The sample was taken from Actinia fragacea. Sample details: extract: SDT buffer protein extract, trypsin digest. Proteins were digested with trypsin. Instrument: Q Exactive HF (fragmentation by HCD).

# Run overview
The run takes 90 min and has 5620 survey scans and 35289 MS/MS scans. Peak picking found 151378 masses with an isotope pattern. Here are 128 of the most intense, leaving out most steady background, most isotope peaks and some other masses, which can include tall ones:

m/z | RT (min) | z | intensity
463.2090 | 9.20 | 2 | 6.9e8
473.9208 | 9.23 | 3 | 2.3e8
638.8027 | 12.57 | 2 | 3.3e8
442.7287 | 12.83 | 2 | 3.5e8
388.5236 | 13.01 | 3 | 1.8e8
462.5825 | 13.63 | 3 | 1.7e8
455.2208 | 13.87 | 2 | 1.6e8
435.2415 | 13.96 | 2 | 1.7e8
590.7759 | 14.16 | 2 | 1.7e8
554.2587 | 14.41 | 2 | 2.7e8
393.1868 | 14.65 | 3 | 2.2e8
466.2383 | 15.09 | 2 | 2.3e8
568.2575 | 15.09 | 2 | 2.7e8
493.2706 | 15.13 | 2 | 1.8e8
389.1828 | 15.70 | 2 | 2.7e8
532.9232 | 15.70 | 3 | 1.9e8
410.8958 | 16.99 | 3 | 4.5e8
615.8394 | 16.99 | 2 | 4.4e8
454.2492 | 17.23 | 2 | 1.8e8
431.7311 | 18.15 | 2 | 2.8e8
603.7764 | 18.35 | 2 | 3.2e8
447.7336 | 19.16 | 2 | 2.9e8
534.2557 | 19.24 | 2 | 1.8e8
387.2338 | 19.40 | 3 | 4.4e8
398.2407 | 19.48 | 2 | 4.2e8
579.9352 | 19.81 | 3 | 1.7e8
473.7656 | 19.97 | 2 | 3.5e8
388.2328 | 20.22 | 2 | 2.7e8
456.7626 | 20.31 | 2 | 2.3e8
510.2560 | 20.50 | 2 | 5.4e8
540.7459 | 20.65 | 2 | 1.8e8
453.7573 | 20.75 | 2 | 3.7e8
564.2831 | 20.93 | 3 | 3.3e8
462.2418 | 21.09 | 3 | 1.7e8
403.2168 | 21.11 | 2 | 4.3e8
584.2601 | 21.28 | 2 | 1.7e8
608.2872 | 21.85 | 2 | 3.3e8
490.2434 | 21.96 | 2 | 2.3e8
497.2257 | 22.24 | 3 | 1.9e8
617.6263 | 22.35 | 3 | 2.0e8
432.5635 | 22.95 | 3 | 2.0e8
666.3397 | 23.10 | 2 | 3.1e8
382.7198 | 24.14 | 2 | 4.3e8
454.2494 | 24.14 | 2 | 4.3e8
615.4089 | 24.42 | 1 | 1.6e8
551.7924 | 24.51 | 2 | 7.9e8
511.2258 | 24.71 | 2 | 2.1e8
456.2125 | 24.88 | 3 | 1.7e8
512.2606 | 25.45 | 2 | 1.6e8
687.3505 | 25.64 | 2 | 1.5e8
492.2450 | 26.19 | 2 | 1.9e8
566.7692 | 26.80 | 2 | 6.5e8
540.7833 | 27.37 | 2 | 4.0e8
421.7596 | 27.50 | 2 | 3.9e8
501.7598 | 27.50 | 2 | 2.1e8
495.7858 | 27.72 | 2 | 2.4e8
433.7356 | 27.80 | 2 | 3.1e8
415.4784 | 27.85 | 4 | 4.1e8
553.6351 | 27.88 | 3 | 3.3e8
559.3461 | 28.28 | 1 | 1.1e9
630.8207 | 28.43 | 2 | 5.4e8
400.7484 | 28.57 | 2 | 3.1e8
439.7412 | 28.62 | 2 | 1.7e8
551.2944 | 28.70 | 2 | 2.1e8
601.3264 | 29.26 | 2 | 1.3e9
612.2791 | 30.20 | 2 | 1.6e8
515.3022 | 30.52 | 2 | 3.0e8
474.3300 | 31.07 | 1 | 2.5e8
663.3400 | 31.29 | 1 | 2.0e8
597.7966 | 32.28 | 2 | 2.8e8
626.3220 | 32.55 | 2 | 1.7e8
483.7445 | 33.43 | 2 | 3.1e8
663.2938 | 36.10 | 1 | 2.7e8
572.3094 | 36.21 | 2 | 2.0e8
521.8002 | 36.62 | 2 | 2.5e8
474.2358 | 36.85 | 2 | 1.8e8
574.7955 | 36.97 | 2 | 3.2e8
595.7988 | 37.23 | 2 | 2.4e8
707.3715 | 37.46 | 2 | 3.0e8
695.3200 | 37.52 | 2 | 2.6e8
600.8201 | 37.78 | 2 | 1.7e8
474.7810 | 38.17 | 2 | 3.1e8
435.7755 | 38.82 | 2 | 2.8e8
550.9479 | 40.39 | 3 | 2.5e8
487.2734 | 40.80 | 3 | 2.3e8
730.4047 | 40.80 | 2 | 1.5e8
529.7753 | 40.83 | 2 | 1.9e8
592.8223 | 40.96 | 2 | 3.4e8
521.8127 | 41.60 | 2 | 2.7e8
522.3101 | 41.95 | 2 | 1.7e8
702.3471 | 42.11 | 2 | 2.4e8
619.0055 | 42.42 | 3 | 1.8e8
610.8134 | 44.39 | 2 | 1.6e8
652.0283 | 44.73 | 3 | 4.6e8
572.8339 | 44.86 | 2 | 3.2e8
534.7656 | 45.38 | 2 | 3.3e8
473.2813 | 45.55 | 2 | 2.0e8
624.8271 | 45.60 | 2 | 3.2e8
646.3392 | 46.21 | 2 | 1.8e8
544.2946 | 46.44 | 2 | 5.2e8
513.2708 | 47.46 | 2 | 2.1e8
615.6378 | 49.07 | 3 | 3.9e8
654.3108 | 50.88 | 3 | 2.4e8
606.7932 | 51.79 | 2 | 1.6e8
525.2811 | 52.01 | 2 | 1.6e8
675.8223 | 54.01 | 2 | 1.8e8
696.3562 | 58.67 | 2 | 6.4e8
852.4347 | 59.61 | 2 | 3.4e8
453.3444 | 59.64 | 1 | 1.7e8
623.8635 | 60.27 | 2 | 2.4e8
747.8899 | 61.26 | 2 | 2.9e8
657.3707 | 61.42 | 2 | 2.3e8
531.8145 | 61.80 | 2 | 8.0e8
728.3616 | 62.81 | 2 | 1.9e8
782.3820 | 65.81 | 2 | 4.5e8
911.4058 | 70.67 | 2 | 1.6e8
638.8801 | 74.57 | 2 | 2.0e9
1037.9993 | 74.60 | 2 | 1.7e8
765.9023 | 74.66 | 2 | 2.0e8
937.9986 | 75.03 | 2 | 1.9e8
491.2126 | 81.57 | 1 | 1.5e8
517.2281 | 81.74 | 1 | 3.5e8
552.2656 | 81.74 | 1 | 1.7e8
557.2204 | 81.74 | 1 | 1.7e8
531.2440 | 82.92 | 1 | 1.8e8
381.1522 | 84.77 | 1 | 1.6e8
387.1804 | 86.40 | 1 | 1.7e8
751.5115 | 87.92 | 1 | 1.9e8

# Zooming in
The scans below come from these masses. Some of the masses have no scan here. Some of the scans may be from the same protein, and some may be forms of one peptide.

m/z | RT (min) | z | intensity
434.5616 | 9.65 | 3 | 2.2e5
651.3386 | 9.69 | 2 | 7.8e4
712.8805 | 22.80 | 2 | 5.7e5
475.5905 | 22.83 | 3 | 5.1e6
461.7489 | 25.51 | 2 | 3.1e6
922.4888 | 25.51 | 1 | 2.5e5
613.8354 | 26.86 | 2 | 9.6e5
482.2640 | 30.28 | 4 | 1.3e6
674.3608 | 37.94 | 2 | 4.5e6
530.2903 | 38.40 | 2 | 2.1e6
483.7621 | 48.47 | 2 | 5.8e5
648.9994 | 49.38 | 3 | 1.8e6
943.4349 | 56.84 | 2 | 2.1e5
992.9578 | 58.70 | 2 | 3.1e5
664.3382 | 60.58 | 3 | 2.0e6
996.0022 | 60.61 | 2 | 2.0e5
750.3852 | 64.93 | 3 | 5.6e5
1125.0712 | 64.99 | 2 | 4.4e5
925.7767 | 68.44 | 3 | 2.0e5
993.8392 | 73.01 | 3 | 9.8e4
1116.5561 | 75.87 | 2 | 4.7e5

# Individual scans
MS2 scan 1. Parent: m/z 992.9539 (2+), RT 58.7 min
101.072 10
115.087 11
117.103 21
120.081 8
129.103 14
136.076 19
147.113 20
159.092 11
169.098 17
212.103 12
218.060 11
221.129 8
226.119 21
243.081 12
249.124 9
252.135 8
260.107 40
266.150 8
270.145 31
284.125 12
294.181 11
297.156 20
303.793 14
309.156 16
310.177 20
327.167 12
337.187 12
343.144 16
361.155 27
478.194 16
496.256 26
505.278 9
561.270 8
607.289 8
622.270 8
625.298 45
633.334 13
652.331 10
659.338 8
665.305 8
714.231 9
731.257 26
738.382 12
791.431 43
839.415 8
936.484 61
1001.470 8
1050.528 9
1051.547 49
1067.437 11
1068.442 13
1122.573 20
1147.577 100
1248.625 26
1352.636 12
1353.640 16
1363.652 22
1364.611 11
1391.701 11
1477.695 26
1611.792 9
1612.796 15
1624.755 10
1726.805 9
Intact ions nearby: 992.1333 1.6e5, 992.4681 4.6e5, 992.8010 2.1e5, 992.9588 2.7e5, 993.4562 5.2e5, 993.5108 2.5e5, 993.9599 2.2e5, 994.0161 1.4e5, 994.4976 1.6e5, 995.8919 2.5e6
Annotated peaks: [(147.113, "y1"), (310.177, "y2"), (496.256, "y3"), (625.298, "y4"), (738.382, "y5"), (936.484, "y7"), (1050.528, "y8"), (1147.577, "y9"), (1248.625, "y10"), (1363.652, "y11"), (1477.695, "y12"), (1624.755, "y13"), (260.107, "b2"), (361.155, "b3"), (622.270, "b5"), (129.103, "y1-H2O"), (607.289, "y4-H2O"), (343.144, "b3-H2O"), (212.103, "int(PN)"), (221.129, "int(TF-CO)"), (249.124, "int(TF)"), (309.156, "int(PNP)"), (478.194, "int(TFND)"), (652.331, "int(PNPTIE)"), (120.081, "immonium F"), (136.076, "immonium Y"), (159.092, "immonium W")]
Leading candidate: VC(cam)TFNDTPNPTIEWYK
Probability: 90%

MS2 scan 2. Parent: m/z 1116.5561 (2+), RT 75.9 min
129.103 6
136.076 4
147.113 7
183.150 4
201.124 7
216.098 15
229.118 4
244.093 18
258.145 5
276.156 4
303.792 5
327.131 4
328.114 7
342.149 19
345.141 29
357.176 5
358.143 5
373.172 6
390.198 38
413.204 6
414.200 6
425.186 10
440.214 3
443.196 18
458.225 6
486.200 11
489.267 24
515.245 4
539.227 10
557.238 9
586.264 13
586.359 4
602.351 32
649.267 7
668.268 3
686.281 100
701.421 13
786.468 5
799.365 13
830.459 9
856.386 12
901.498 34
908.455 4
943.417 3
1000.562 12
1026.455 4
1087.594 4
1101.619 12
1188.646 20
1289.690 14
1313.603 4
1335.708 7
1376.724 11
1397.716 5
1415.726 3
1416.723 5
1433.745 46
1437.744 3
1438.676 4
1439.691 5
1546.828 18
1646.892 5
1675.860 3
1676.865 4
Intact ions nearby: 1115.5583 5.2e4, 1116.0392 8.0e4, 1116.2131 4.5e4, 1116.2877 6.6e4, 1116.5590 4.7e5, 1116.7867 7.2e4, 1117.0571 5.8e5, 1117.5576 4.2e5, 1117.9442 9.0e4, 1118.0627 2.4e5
Annotated peaks: [(147.113, "y1"), (276.156, "y2"), (390.198, "y3"), (489.267, "y4"), (602.351, "y5"), (701.421, "y6"), (830.459, "y7"), (901.498, "y8"), (1000.562, "y9"), (1101.619, "y10"), (1188.646, "y11"), (1289.690, "y12"), (1376.724, "y13"), (1433.745, "y14"), (1546.828, "y15"), (1675.860, "y16"), (342.149, "b3"), (443.196, "b4"), (557.238, "b5"), (686.281, "b6"), (799.365, "b7"), (856.386, "b8"), (943.417, "b9"), (129.103, "y1-H2O"), (258.145, "y2-H2O"), (373.172, "y3-NH3"), (1415.726, "y14-H2O"), (1416.723, "y14-NH3"), (425.186, "b4-H2O"), (539.227, "b5-H2O"), (668.268, "b6-H2O"), (1026.455, "b10-H2O"), (1313.603, "b13-H2O"), (201.124, "int(VT)"), (216.098, "int(TN)"), (229.118, "int(EV)"), (244.093, "int(NE)"), (327.131, "int(TNE-H2O)"), (345.141, "int(TNE)"), (357.176, "int(NEL)"), (414.200, "int(NELG)"), (458.225, "int(TNEL)"), (1676.865, "y16 13C")]
Leading candidate: C(pyrocam)VVTNELGSTSTVAEVLVNEK
Probability: 70%

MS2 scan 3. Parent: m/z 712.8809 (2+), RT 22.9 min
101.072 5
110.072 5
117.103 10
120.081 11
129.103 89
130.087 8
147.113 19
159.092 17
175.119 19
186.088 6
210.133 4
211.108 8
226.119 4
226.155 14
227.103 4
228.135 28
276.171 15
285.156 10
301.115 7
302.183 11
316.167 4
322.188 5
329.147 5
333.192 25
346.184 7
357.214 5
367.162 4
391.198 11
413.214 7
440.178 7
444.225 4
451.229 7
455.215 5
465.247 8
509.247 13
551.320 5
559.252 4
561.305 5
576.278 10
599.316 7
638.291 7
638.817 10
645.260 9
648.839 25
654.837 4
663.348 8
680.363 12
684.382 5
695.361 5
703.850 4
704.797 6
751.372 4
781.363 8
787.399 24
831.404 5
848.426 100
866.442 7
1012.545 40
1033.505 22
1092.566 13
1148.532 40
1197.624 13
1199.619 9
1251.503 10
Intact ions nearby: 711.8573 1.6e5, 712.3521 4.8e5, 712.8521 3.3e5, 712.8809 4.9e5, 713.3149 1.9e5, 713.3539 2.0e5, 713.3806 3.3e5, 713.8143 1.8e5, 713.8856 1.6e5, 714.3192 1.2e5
Annotated peaks: [(147.113, "y1"), (333.192, "y2"), (561.305, "y4"), (787.399, "y6"), (1012.545, "y8"), (1197.624, "y10"), (599.316, "y10(2+)"), (663.348, "y11(2+)"), (228.135, "b2"), (285.156, "b3"), (413.214, "b4"), (1092.566, "b10"), (129.103, "y1-H2O"), (130.087, "y1-NH3"), (316.167, "y2-NH3"), (444.225, "y3-H2O"), (654.837, "y11-NH3(2+)"), (211.108, "b2-NH3"), (455.215, "int(PEVE)"), (551.320, "int(PKPEV)"), (680.363, "int(PKPEVE)"), (101.072, "immonium Q"), (159.092, "immonium W")]
Leading candidate: VQGQPKPEVEWK
Probability: 99%

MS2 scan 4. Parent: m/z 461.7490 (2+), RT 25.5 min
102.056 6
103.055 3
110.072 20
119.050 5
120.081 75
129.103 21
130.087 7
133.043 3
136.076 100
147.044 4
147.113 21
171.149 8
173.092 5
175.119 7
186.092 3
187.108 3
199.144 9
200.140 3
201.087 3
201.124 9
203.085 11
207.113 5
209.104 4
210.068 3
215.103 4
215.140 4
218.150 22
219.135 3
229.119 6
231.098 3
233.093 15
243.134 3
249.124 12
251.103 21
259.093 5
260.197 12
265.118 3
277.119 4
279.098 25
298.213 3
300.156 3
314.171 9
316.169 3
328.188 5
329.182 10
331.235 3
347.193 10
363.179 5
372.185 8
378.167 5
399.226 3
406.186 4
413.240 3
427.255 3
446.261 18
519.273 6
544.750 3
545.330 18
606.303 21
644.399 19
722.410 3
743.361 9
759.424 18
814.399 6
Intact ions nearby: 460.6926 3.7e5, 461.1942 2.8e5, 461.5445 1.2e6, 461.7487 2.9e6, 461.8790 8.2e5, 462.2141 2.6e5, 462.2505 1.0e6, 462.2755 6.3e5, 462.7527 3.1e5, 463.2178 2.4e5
Annotated peaks: [(147.113, "y1"), (218.150, "y2"), (347.193, "y3"), (446.261, "y4"), (545.330, "y5"), (644.399, "y6"), (759.424, "y7"), (279.098, "b2"), (378.167, "b3"), (129.103, "y1-H2O"), (130.087, "y1-NH3"), (200.140, "y2-H2O"), (201.124, "y2-NH3"), (329.182, "y3-H2O"), (251.103, "a2"), (171.149, "int(VV-CO)"), (173.092, "int(EA-CO)"), (187.108, "int(DV-CO)"), (199.144, "int(VV)"), (201.087, "int(EA)"), (215.103, "int(DV)"), (229.119, "int(VE)"), (298.213, "int(VVV)"), (300.156, "int(VEA)"), (314.171, "int(DVV)"), (328.188, "int(VVE)"), (399.226, "int(VVEA)"), (413.240, "int(DVVV)"), (427.255, "int(VVVE)"), (102.056, "immonium E"), (136.076, "immonium Y")]
Leading candidate: YDVVVEAK
Probability: 99%

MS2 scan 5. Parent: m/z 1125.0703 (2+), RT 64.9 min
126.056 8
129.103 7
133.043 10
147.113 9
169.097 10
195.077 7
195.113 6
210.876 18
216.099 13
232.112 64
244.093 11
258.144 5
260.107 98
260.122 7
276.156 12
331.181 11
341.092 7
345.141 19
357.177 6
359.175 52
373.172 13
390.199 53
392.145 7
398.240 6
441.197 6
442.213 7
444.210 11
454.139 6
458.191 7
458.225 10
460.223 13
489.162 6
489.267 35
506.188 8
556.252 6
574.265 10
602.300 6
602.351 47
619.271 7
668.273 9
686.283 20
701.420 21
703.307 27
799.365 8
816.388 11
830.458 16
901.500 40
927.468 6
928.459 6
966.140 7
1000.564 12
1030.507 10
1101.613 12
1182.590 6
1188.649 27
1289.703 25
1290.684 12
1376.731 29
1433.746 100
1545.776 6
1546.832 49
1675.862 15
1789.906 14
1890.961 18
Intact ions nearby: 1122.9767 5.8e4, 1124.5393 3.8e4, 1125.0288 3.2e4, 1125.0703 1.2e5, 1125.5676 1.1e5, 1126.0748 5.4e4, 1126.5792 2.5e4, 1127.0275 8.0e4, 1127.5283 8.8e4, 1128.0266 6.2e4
Annotated peaks: [(147.113, "y1"), (276.156, "y2"), (390.199, "y3"), (489.267, "y4"), (602.351, "y5"), (701.420, "y6"), (830.458, "y7"), (901.500, "y8"), (1000.564, "y9"), (1101.613, "y10"), (1188.649, "y11"), (1289.703, "y12"), (1376.731, "y13"), (1433.746, "y14"), (1546.832, "y15"), (1675.862, "y16"), (1789.906, "y17"), (1890.961, "y18"), (260.107, "b2"), (359.175, "b3"), (460.223, "b4"), (574.265, "b5"), (703.307, "b6"), (816.388, "b7"), (129.103, "y1-H2O"), (258.144, "y2-H2O"), (373.172, "y3-NH3"), (442.213, "b4-H2O"), (556.252, "b5-H2O"), (686.283, "b6-NH3"), (799.365, "b7-NH3"), (133.043, "a1"), (232.112, "a2"), (331.181, "a3"), (216.099, "int(TN)"), (244.093, "int(NE)"), (345.141, "int(TNE)"), (357.177, "int(NEL)"), (444.210, "int(VTNE)"), (458.225, "int(TNEL)")]
Leading candidate: C(cam)VVTNELGSTSTVAEVLVNEK
Probability: 99%

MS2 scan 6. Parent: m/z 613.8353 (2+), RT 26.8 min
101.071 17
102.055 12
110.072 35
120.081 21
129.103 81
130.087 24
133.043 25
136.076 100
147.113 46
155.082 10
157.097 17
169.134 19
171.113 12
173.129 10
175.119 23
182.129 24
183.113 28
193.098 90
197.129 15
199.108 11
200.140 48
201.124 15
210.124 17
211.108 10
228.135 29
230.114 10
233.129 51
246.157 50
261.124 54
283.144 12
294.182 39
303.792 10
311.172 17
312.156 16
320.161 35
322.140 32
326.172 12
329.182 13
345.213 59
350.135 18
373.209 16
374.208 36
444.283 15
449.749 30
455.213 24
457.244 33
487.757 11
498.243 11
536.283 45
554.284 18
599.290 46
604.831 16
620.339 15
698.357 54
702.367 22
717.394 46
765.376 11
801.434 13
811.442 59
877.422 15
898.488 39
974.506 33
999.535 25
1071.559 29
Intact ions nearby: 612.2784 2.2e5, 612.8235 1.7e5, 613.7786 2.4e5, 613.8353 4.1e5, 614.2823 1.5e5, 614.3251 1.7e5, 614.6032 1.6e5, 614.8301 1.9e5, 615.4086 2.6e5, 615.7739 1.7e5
Annotated peaks: [(147.113, "y1"), (345.213, "y3"), (444.283, "y4"), (702.367, "y6"), (801.434, "y7"), (898.488, "y8"), (449.749, "y8(2+)"), (999.535, "y9"), (228.135, "b2"), (329.182, "b3"), (129.103, "y1-H2O"), (130.087, "y1-NH3"), (210.124, "b2-H2O"), (211.108, "b2-NH3"), (311.172, "b3-H2O"), (312.156, "b3-NH3"), (765.376, "b7-H2O"), (101.071, "a1"), (200.140, "a2"), (604.831, "precursor-H2O(2+)"), (326.172, "int(PVE)"), (455.213, "int(PVEE)"), (554.284, "int(PVEEV)"), (102.055, "immonium E")]
Leading candidate: QVTPVEEVPTK
Probability: 99%

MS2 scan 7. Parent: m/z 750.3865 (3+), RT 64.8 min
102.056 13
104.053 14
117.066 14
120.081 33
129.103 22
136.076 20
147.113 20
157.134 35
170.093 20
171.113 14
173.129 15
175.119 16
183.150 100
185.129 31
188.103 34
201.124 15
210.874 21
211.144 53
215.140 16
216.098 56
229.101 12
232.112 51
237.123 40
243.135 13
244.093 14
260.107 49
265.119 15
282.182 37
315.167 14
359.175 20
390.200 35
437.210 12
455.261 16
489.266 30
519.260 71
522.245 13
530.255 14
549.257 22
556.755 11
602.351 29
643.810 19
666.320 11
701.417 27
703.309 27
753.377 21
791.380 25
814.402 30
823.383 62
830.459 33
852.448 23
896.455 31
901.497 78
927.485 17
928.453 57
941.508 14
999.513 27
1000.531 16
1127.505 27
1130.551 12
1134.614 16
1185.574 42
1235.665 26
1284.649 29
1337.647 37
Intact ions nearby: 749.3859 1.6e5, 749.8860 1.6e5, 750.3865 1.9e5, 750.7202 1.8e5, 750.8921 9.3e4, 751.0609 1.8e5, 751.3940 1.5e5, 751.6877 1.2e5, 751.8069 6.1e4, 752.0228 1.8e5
The same neutral mass as scan 5, at another charge and at about the same time. The peaks in common include that scan's b6, y1, y3, y4, y5, y6, y7 and y8.
Annotated peaks: [(147.113, "y1"), (390.200, "y3"), (489.266, "y4"), (602.351, "y5"), (701.417, "y6"), (830.459, "y7"), (901.497, "y8"), (260.107, "b2"), (359.175, "b3"), (703.309, "b6"), (129.103, "y1-H2O"), (232.112, "a2"), (315.167, "int(VTN)"), (102.056, "immonium E")]
Leading candidate: C(cam)VVTNELGSTSTVAEVLVNEK
Probability: 99%

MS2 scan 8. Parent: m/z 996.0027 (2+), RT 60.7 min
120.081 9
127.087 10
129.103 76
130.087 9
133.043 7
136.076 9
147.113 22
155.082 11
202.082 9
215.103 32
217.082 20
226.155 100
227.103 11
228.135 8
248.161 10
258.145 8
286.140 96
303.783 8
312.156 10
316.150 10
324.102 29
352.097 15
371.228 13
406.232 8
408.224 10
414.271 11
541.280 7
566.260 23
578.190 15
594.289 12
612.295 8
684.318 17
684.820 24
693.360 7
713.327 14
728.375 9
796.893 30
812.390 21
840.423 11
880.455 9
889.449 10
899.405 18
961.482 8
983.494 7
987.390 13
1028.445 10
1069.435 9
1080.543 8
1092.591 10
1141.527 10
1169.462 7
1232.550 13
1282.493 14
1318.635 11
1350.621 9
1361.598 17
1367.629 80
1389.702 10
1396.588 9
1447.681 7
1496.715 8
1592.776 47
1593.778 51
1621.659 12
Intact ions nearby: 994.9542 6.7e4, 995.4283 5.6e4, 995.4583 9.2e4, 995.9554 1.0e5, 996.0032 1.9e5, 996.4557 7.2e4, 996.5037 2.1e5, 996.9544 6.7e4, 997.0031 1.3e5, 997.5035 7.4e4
Annotated peaks: [(147.113, "y1"), (248.161, "y2"), (406.232, "y4"), (566.260, "y5"), (713.327, "y6"), (899.405, "y7"), (1028.445, "y8"), (1141.527, "y9"), (1367.629, "y11"), (684.318, "y11(2+)"), (1592.776, "y13"), (796.893, "y13(2+)"), (215.103, "b2"), (286.140, "b3"), (1092.591, "b10"), (129.103, "y1-H2O"), (130.087, "y1-NH3"), (1350.621, "y11-NH3"), (258.145, "a3"), (226.155, "int(PK)"), (227.103, "int(PE)"), (120.081, "immonium F"), (133.043, "immonium C(cam)"), (684.820, "y11(2+) 13C"), (1593.778, "y13 13C")]
Leading candidate: VDALPKPEIEWFC(cam)GTTK
Probability: 99%

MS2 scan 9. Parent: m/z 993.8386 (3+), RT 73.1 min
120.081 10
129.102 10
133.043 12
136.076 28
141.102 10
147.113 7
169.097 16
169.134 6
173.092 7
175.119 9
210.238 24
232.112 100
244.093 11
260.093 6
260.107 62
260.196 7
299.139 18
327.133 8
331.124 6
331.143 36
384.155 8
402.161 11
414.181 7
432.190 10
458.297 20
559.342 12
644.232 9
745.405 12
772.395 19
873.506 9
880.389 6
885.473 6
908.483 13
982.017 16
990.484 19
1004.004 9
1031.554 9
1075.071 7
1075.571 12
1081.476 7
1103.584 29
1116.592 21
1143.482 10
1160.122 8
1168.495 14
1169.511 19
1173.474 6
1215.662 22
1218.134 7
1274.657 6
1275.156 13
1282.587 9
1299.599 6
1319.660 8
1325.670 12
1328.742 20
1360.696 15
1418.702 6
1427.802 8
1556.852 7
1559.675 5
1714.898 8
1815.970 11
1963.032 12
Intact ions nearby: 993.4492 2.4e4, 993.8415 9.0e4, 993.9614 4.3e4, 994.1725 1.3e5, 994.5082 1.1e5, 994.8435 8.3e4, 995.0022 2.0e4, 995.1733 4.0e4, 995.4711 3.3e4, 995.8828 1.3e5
Annotated peaks: [(147.113, "y1"), (260.196, "y2"), (458.297, "y4"), (559.342, "y5"), (745.405, "y7"), (873.506, "y8"), (1116.592, "y10"), (1215.662, "y11"), (1328.742, "y12"), (1427.802, "y13"), (1556.852, "y14"), (1714.898, "y16"), (1815.970, "y17"), (908.483, "y17(2+)"), (1963.032, "y18"), (982.017, "y18(2+)"), (1031.554, "y19(2+)"), (1075.071, "y20(2+)"), (1103.584, "y21(2+)"), (1160.122, "y22(2+)"), (1274.657, "y24(2+)"), (1360.696, "y26(2+)"), (260.107, "b2"), (331.143, "b3"), (432.190, "b4"), (129.102, "y1-H2O"), (414.181, "b4-H2O"), (644.232, "b6-NH3"), (133.043, "a1"), (232.112, "a2"), (173.092, "int(AT)"), (244.093, "int(NE)"), (331.124, "int(TND)"), (402.161, "int(ATND)"), (120.081, "immonium F"), (1075.571, "y20(2+) 13C"), (1275.156, "y24(2+) 13C")]
Leading candidate: C(cam)VATNDLGSVFTSAEVLVNEKGETPTIK
Probability: 99%

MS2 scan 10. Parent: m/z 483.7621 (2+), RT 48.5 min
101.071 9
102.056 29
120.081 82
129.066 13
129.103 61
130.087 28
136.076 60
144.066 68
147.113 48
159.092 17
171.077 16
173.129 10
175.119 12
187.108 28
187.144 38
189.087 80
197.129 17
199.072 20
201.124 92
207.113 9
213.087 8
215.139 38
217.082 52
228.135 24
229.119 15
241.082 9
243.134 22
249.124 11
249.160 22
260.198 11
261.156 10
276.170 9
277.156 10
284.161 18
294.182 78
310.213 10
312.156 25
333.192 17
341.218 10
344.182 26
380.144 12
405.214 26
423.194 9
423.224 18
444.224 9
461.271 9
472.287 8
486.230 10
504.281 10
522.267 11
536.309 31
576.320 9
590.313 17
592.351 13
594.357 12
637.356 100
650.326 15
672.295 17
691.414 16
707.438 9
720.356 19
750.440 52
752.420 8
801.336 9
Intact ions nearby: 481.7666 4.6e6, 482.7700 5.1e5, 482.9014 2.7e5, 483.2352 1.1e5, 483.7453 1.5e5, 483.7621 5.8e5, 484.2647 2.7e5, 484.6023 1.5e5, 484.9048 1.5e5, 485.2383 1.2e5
Annotated peaks: [(147.113, "y1"), (294.182, "y2"), (423.224, "y3"), (536.309, "y4"), (637.356, "y5"), (750.440, "y6"), (217.082, "b2"), (129.103, "y1-H2O"), (130.087, "y1-NH3"), (276.170, "y2-H2O"), (277.156, "y2-NH3"), (405.214, "y3-H2O"), (199.072, "b2-H2O"), (312.156, "b3-H2O"), (189.087, "a2"), (187.144, "int(TI-CO)"), (197.129, "int(TI-H2O)"), (215.139, "int(TI)"), (243.134, "int(LE)"), (344.182, "int(TLE)"), (102.056, "immonium E"), (120.081, "immonium F")]
Leading candidate: DTITLEFK
Probability: 99%

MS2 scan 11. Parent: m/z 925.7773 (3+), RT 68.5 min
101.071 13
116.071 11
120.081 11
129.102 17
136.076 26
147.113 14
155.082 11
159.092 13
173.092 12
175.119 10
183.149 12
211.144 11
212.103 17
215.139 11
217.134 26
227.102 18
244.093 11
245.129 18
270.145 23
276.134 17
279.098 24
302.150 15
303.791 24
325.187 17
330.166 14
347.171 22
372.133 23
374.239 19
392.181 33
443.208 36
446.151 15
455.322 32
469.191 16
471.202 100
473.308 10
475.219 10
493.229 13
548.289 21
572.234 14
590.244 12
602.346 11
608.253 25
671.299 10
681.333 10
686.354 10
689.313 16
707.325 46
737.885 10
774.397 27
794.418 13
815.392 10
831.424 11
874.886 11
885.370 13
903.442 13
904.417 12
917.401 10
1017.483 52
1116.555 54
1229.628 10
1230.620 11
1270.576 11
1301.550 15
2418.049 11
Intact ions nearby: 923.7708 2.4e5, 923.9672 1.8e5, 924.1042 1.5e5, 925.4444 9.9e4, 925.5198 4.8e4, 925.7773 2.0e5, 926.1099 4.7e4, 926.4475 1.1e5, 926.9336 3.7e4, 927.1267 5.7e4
Annotated peaks: [(147.113, "y1"), (374.239, "y3"), (473.308, "y4"), (602.346, "y5"), (774.397, "y7"), (903.442, "y8"), (1017.483, "y9"), (1116.555, "y10"), (1229.628, "y11"), (276.134, "b2"), (347.171, "b3"), (686.354, "b6"), (815.392, "b7"), (129.102, "y1-H2O"), (101.071, "a1"), (302.150, "int(GPF)"), (120.081, "immonium F")]
Leading candidate: QFAPEIEGDQEGPFIVNEGDEVNIK selected as M+1
Probability: 95%

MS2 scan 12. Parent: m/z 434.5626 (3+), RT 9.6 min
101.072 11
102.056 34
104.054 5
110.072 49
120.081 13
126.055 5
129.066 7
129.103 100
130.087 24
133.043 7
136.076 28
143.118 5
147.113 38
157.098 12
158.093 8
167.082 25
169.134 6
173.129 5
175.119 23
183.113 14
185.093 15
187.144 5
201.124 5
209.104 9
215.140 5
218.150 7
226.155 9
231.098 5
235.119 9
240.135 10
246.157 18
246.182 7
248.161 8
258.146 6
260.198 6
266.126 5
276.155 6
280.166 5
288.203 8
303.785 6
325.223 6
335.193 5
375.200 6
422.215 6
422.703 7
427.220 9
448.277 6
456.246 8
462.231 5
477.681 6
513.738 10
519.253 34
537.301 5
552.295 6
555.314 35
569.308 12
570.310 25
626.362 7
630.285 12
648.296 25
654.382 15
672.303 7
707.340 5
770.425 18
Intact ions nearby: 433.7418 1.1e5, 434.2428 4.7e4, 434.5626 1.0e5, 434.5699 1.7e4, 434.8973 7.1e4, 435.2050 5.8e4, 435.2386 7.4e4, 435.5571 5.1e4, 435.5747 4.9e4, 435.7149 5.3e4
Annotated peaks: [(175.119, "y1"), (246.157, "y2"), (375.200, "y3"), (462.231, "y4"), (519.253, "y5"), (648.296, "y6"), (226.155, "b2"), (456.246, "b4"), (555.314, "b5"), (654.382, "b6"), (158.093, "y1-NH3"), (630.285, "y6-H2O"), (537.301, "b5-H2O"), (427.220, "int(PTEV)"), (102.056, "immonium E")]
Leading candidate: KPTEVVEGSEAR
Probability: 99%

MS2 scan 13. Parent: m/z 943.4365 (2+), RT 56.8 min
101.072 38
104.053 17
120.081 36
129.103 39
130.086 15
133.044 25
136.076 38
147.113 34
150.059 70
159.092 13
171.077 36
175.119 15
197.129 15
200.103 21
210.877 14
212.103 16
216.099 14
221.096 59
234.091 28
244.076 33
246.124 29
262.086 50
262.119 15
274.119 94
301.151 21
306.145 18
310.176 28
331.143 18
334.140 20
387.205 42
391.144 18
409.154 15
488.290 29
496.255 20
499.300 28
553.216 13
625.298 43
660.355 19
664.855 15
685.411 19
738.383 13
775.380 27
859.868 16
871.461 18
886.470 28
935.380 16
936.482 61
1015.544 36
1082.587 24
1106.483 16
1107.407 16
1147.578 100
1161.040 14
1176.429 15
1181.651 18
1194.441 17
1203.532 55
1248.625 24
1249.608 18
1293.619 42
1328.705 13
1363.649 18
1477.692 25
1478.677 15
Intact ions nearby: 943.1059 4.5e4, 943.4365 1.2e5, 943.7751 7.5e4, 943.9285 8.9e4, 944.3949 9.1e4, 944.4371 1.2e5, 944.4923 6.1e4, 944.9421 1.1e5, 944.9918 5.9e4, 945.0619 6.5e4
Relative to scan 1, this peptide measures about 99.03 Da lighter. Recurring here: scan 1's y3, y4, y5, y7, y9, y10, y11 and y12.
Annotated peaks: [(147.113, "y1"), (310.176, "y2"), (496.255, "y3"), (625.298, "y4"), (738.383, "y5"), (936.482, "y7"), (1147.578, "y9"), (1248.625, "y10"), (1363.649, "y11"), (1477.692, "y12"), (262.086, "b2"), (409.154, "b3"), (129.103, "y1-H2O"), (130.086, "y1-NH3"), (244.076, "b2-H2O"), (391.144, "b3-H2O"), (133.044, "a1"), (234.091, "a2"), (120.081, "immonium F"), (136.076, "immonium Y"), (159.092, "immonium W")]
Leading candidate: C(cam)TFNDTPNPTIEWYK
Probability: 90%

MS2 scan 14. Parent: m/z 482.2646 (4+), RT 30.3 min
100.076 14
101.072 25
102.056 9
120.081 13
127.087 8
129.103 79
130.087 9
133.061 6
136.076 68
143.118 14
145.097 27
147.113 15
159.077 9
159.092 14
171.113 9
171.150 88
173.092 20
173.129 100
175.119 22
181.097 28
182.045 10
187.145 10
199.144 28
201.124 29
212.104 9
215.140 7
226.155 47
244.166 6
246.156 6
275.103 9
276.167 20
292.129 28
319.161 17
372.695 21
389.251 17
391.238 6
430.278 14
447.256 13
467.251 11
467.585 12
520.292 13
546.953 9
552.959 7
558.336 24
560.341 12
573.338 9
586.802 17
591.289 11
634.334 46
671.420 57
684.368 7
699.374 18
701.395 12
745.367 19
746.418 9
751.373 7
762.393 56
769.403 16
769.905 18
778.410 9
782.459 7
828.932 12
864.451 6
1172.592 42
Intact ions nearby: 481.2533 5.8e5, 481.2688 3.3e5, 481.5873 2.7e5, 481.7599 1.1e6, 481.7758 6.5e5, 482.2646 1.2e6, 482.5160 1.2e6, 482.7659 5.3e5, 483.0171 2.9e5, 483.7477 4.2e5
Annotated peaks: [(147.113, "y1"), (319.161, "y3"), (447.256, "y4"), (560.341, "y5"), (746.418, "y6"), (1172.592, "y10"), (586.802, "y10(2+)"), (699.374, "y12(2+)"), (778.410, "y14(2+)"), (828.932, "y15(2+)"), (552.959, "y15(3+)"), (864.451, "y16(2+)"), (199.144, "b2"), (129.103, "y1-H2O"), (130.087, "y1-NH3"), (769.403, "y14-H2O(2+)"), (171.150, "a2"), (102.056, "immonium E"), (159.092, "immonium W"), (769.905, "y14-H2O(2+) 13C")]
Leading candidate: VVATGTPKPEAEWLKGDK
Probability: 99%

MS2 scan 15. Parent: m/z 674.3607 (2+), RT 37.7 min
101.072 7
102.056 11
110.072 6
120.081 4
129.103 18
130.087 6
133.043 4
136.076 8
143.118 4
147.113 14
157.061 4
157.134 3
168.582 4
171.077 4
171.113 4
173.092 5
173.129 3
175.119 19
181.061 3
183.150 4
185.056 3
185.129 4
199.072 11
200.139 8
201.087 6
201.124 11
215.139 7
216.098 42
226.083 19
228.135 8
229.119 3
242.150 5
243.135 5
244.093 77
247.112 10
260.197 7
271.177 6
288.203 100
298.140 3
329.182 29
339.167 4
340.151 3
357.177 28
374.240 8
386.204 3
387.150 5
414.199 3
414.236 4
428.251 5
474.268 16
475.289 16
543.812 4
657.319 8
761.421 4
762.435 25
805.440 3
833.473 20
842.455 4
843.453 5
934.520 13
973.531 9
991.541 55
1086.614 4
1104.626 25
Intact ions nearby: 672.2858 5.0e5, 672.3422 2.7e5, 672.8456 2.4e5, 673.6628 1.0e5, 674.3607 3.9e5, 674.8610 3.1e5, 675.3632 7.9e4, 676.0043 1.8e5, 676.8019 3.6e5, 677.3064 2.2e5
Annotated peaks: [(147.113, "y1"), (260.197, "y2"), (374.240, "y3"), (475.289, "y4"), (762.435, "y7"), (833.473, "y8"), (934.520, "y9"), (991.541, "y10"), (1104.626, "y11"), (244.093, "b2"), (357.177, "b3"), (414.199, "b4"), (129.103, "y1-H2O"), (130.087, "y1-NH3"), (973.531, "y10-H2O"), (1086.614, "y11-H2O"), (543.812, "y11-H2O(2+)"), (226.083, "b2-H2O"), (339.167, "b3-H2O"), (340.151, "b3-NH3"), (216.098, "a2"), (329.182, "a3"), (386.204, "a4"), (143.118, "int(LG-CO)"), (171.113, "int(LG)"), (173.092, "int(TA)"), (173.129, "int(SI-CO)"), (200.139, "int(NL-CO)"), (201.124, "int(SI)"), (215.139, "int(IT)"), (228.135, "int(NL)"), (243.135, "int(EL)"), (102.056, "immonium E")]
Leading candidate: NELGTASSITNLK
Probability: 99%

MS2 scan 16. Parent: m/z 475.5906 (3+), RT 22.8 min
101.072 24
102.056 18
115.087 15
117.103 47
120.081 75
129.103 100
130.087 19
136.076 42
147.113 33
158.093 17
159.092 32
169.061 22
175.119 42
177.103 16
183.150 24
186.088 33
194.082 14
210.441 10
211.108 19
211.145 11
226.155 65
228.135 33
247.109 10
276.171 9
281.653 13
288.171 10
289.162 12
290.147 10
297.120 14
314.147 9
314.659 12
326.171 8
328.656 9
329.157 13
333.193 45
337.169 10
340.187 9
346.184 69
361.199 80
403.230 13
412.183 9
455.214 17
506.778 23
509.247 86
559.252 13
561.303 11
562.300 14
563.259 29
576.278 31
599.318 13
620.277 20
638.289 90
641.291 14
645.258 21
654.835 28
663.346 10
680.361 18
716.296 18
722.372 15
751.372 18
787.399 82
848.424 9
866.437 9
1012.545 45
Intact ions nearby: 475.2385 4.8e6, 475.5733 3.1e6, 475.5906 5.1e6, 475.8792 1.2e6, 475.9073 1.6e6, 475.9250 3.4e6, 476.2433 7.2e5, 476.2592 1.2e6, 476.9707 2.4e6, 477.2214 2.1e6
The same neutral mass as scan 3, in a different charge state and at about the same time. The peaks in common include scan 3's b2, y1, y2, y4, y6, y8, y10(2+) and y11(2+).
Annotated peaks: [(147.113, "y1"), (333.193, "y2"), (561.303, "y4"), (787.399, "y6"), (1012.545, "y8"), (506.778, "y8(2+)"), (599.318, "y10(2+)"), (663.346, "y11(2+)"), (228.135, "b2"), (129.103, "y1-H2O"), (130.087, "y1-NH3"), (654.835, "y11-NH3(2+)"), (211.108, "b2-NH3"), (314.147, "int(QGQ)"), (326.171, "int(PEV)"), (455.214, "int(PEVE)"), (641.291, "int(PEVEW)"), (680.361, "int(PKPEVE)"), (101.072, "immonium Q"), (102.056, "immonium E"), (159.092, "immonium W")]
Leading candidate: VQGQPKPEVEWK
Probability: 99%

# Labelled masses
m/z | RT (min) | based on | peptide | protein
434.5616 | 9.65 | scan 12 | KPTEVVEGSEAR | Titin-like isoform X2 (A0A6P8H2N7)
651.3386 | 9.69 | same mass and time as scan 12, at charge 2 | KPTEVVEGSEAR | Titin-like isoform X2 (A0A6P8H2N7)
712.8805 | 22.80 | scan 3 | VQGQPKPEVEWK | Titin-like isoform X2 (A0A6P8H2N7)
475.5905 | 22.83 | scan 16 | VQGQPKPEVEWK | Titin-like isoform X2 (A0A6P8H2N7)
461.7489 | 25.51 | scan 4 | YDVVVEAK | Titin-like isoform X2 (A0A6P8H2N7)
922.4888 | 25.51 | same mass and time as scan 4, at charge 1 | YDVVVEAK | Titin-like isoform X2 (A0A6P8H2N7)
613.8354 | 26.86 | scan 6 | QVTPVEEVPTK | Titin-like isoform X2 (A0A6P8H2N7)
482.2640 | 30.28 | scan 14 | VVATGTPKPEAEWLKGDK | Titin-like isoform X2 (A0A6P8H2N7)
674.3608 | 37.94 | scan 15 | NELGTASSITNLK | Titin-like isoform X2 (A0A6P8H2N7)
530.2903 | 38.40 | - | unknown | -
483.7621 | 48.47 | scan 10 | DTITLEFK | Titin-like isoform X2 (A0A6P8H2N7)
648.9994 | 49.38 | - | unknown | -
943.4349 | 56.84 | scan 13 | C(cam)TFNDTPNPTIEWYK | Titin-like isoform X2 (A0A6P8H2N7)
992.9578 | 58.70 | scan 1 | VC(cam)TFNDTPNPTIEWYK | Titin-like isoform X2 (A0A6P8H2N7)
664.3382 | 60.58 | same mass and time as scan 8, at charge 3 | VDALPKPEIEWFC(cam)GTTK | Titin-like isoform X2 (A0A6P8H2N7)
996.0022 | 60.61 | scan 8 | VDALPKPEIEWFC(cam)GTTK | Titin-like isoform X2 (A0A6P8H2N7)
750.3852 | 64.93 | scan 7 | C(cam)VVTNELGSTSTVAEVLVNEK | Titin-like isoform X2 (A0A6P8H2N7)
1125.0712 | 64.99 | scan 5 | C(cam)VVTNELGSTSTVAEVLVNEK | Titin-like isoform X2 (A0A6P8H2N7)
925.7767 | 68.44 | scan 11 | QFAPEIEGDQEGPFIVNEGDEVNIK selected as M+1 | Titin-like isoform X2 (A0A6P8H2N7)
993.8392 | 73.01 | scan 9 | C(cam)VATNDLGSVFTSAEVLVNEKGETPTIK | Titin-like isoform X2 (A0A6P8H2N7)
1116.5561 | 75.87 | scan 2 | C(pyrocam)VVTNELGSTSTVAEVLVNEK (uncertain) | Titin-like isoform X2 (A0A6P8H2N7), if the peptide is right

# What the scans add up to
- Scans 1, 3, 4, 5, 6, 7, 8, 9, 10, 11, 12, 13, 14, 15 and 16: 13 peptides of Titin-like isoform X2 (LOC116288075, A0A6P8H2N7, Actinia tenebrosa). These scans cover residues 5285-5292, 5451-5462, 5513-5520, 5547-5562, 5603-5615, 5645-5661, 5893-5913, 6410-6437, 6455-6472, 6533-6543, 7377-7388 and 7464-7488 of its 15177 residues. Scan 2 may belong here too.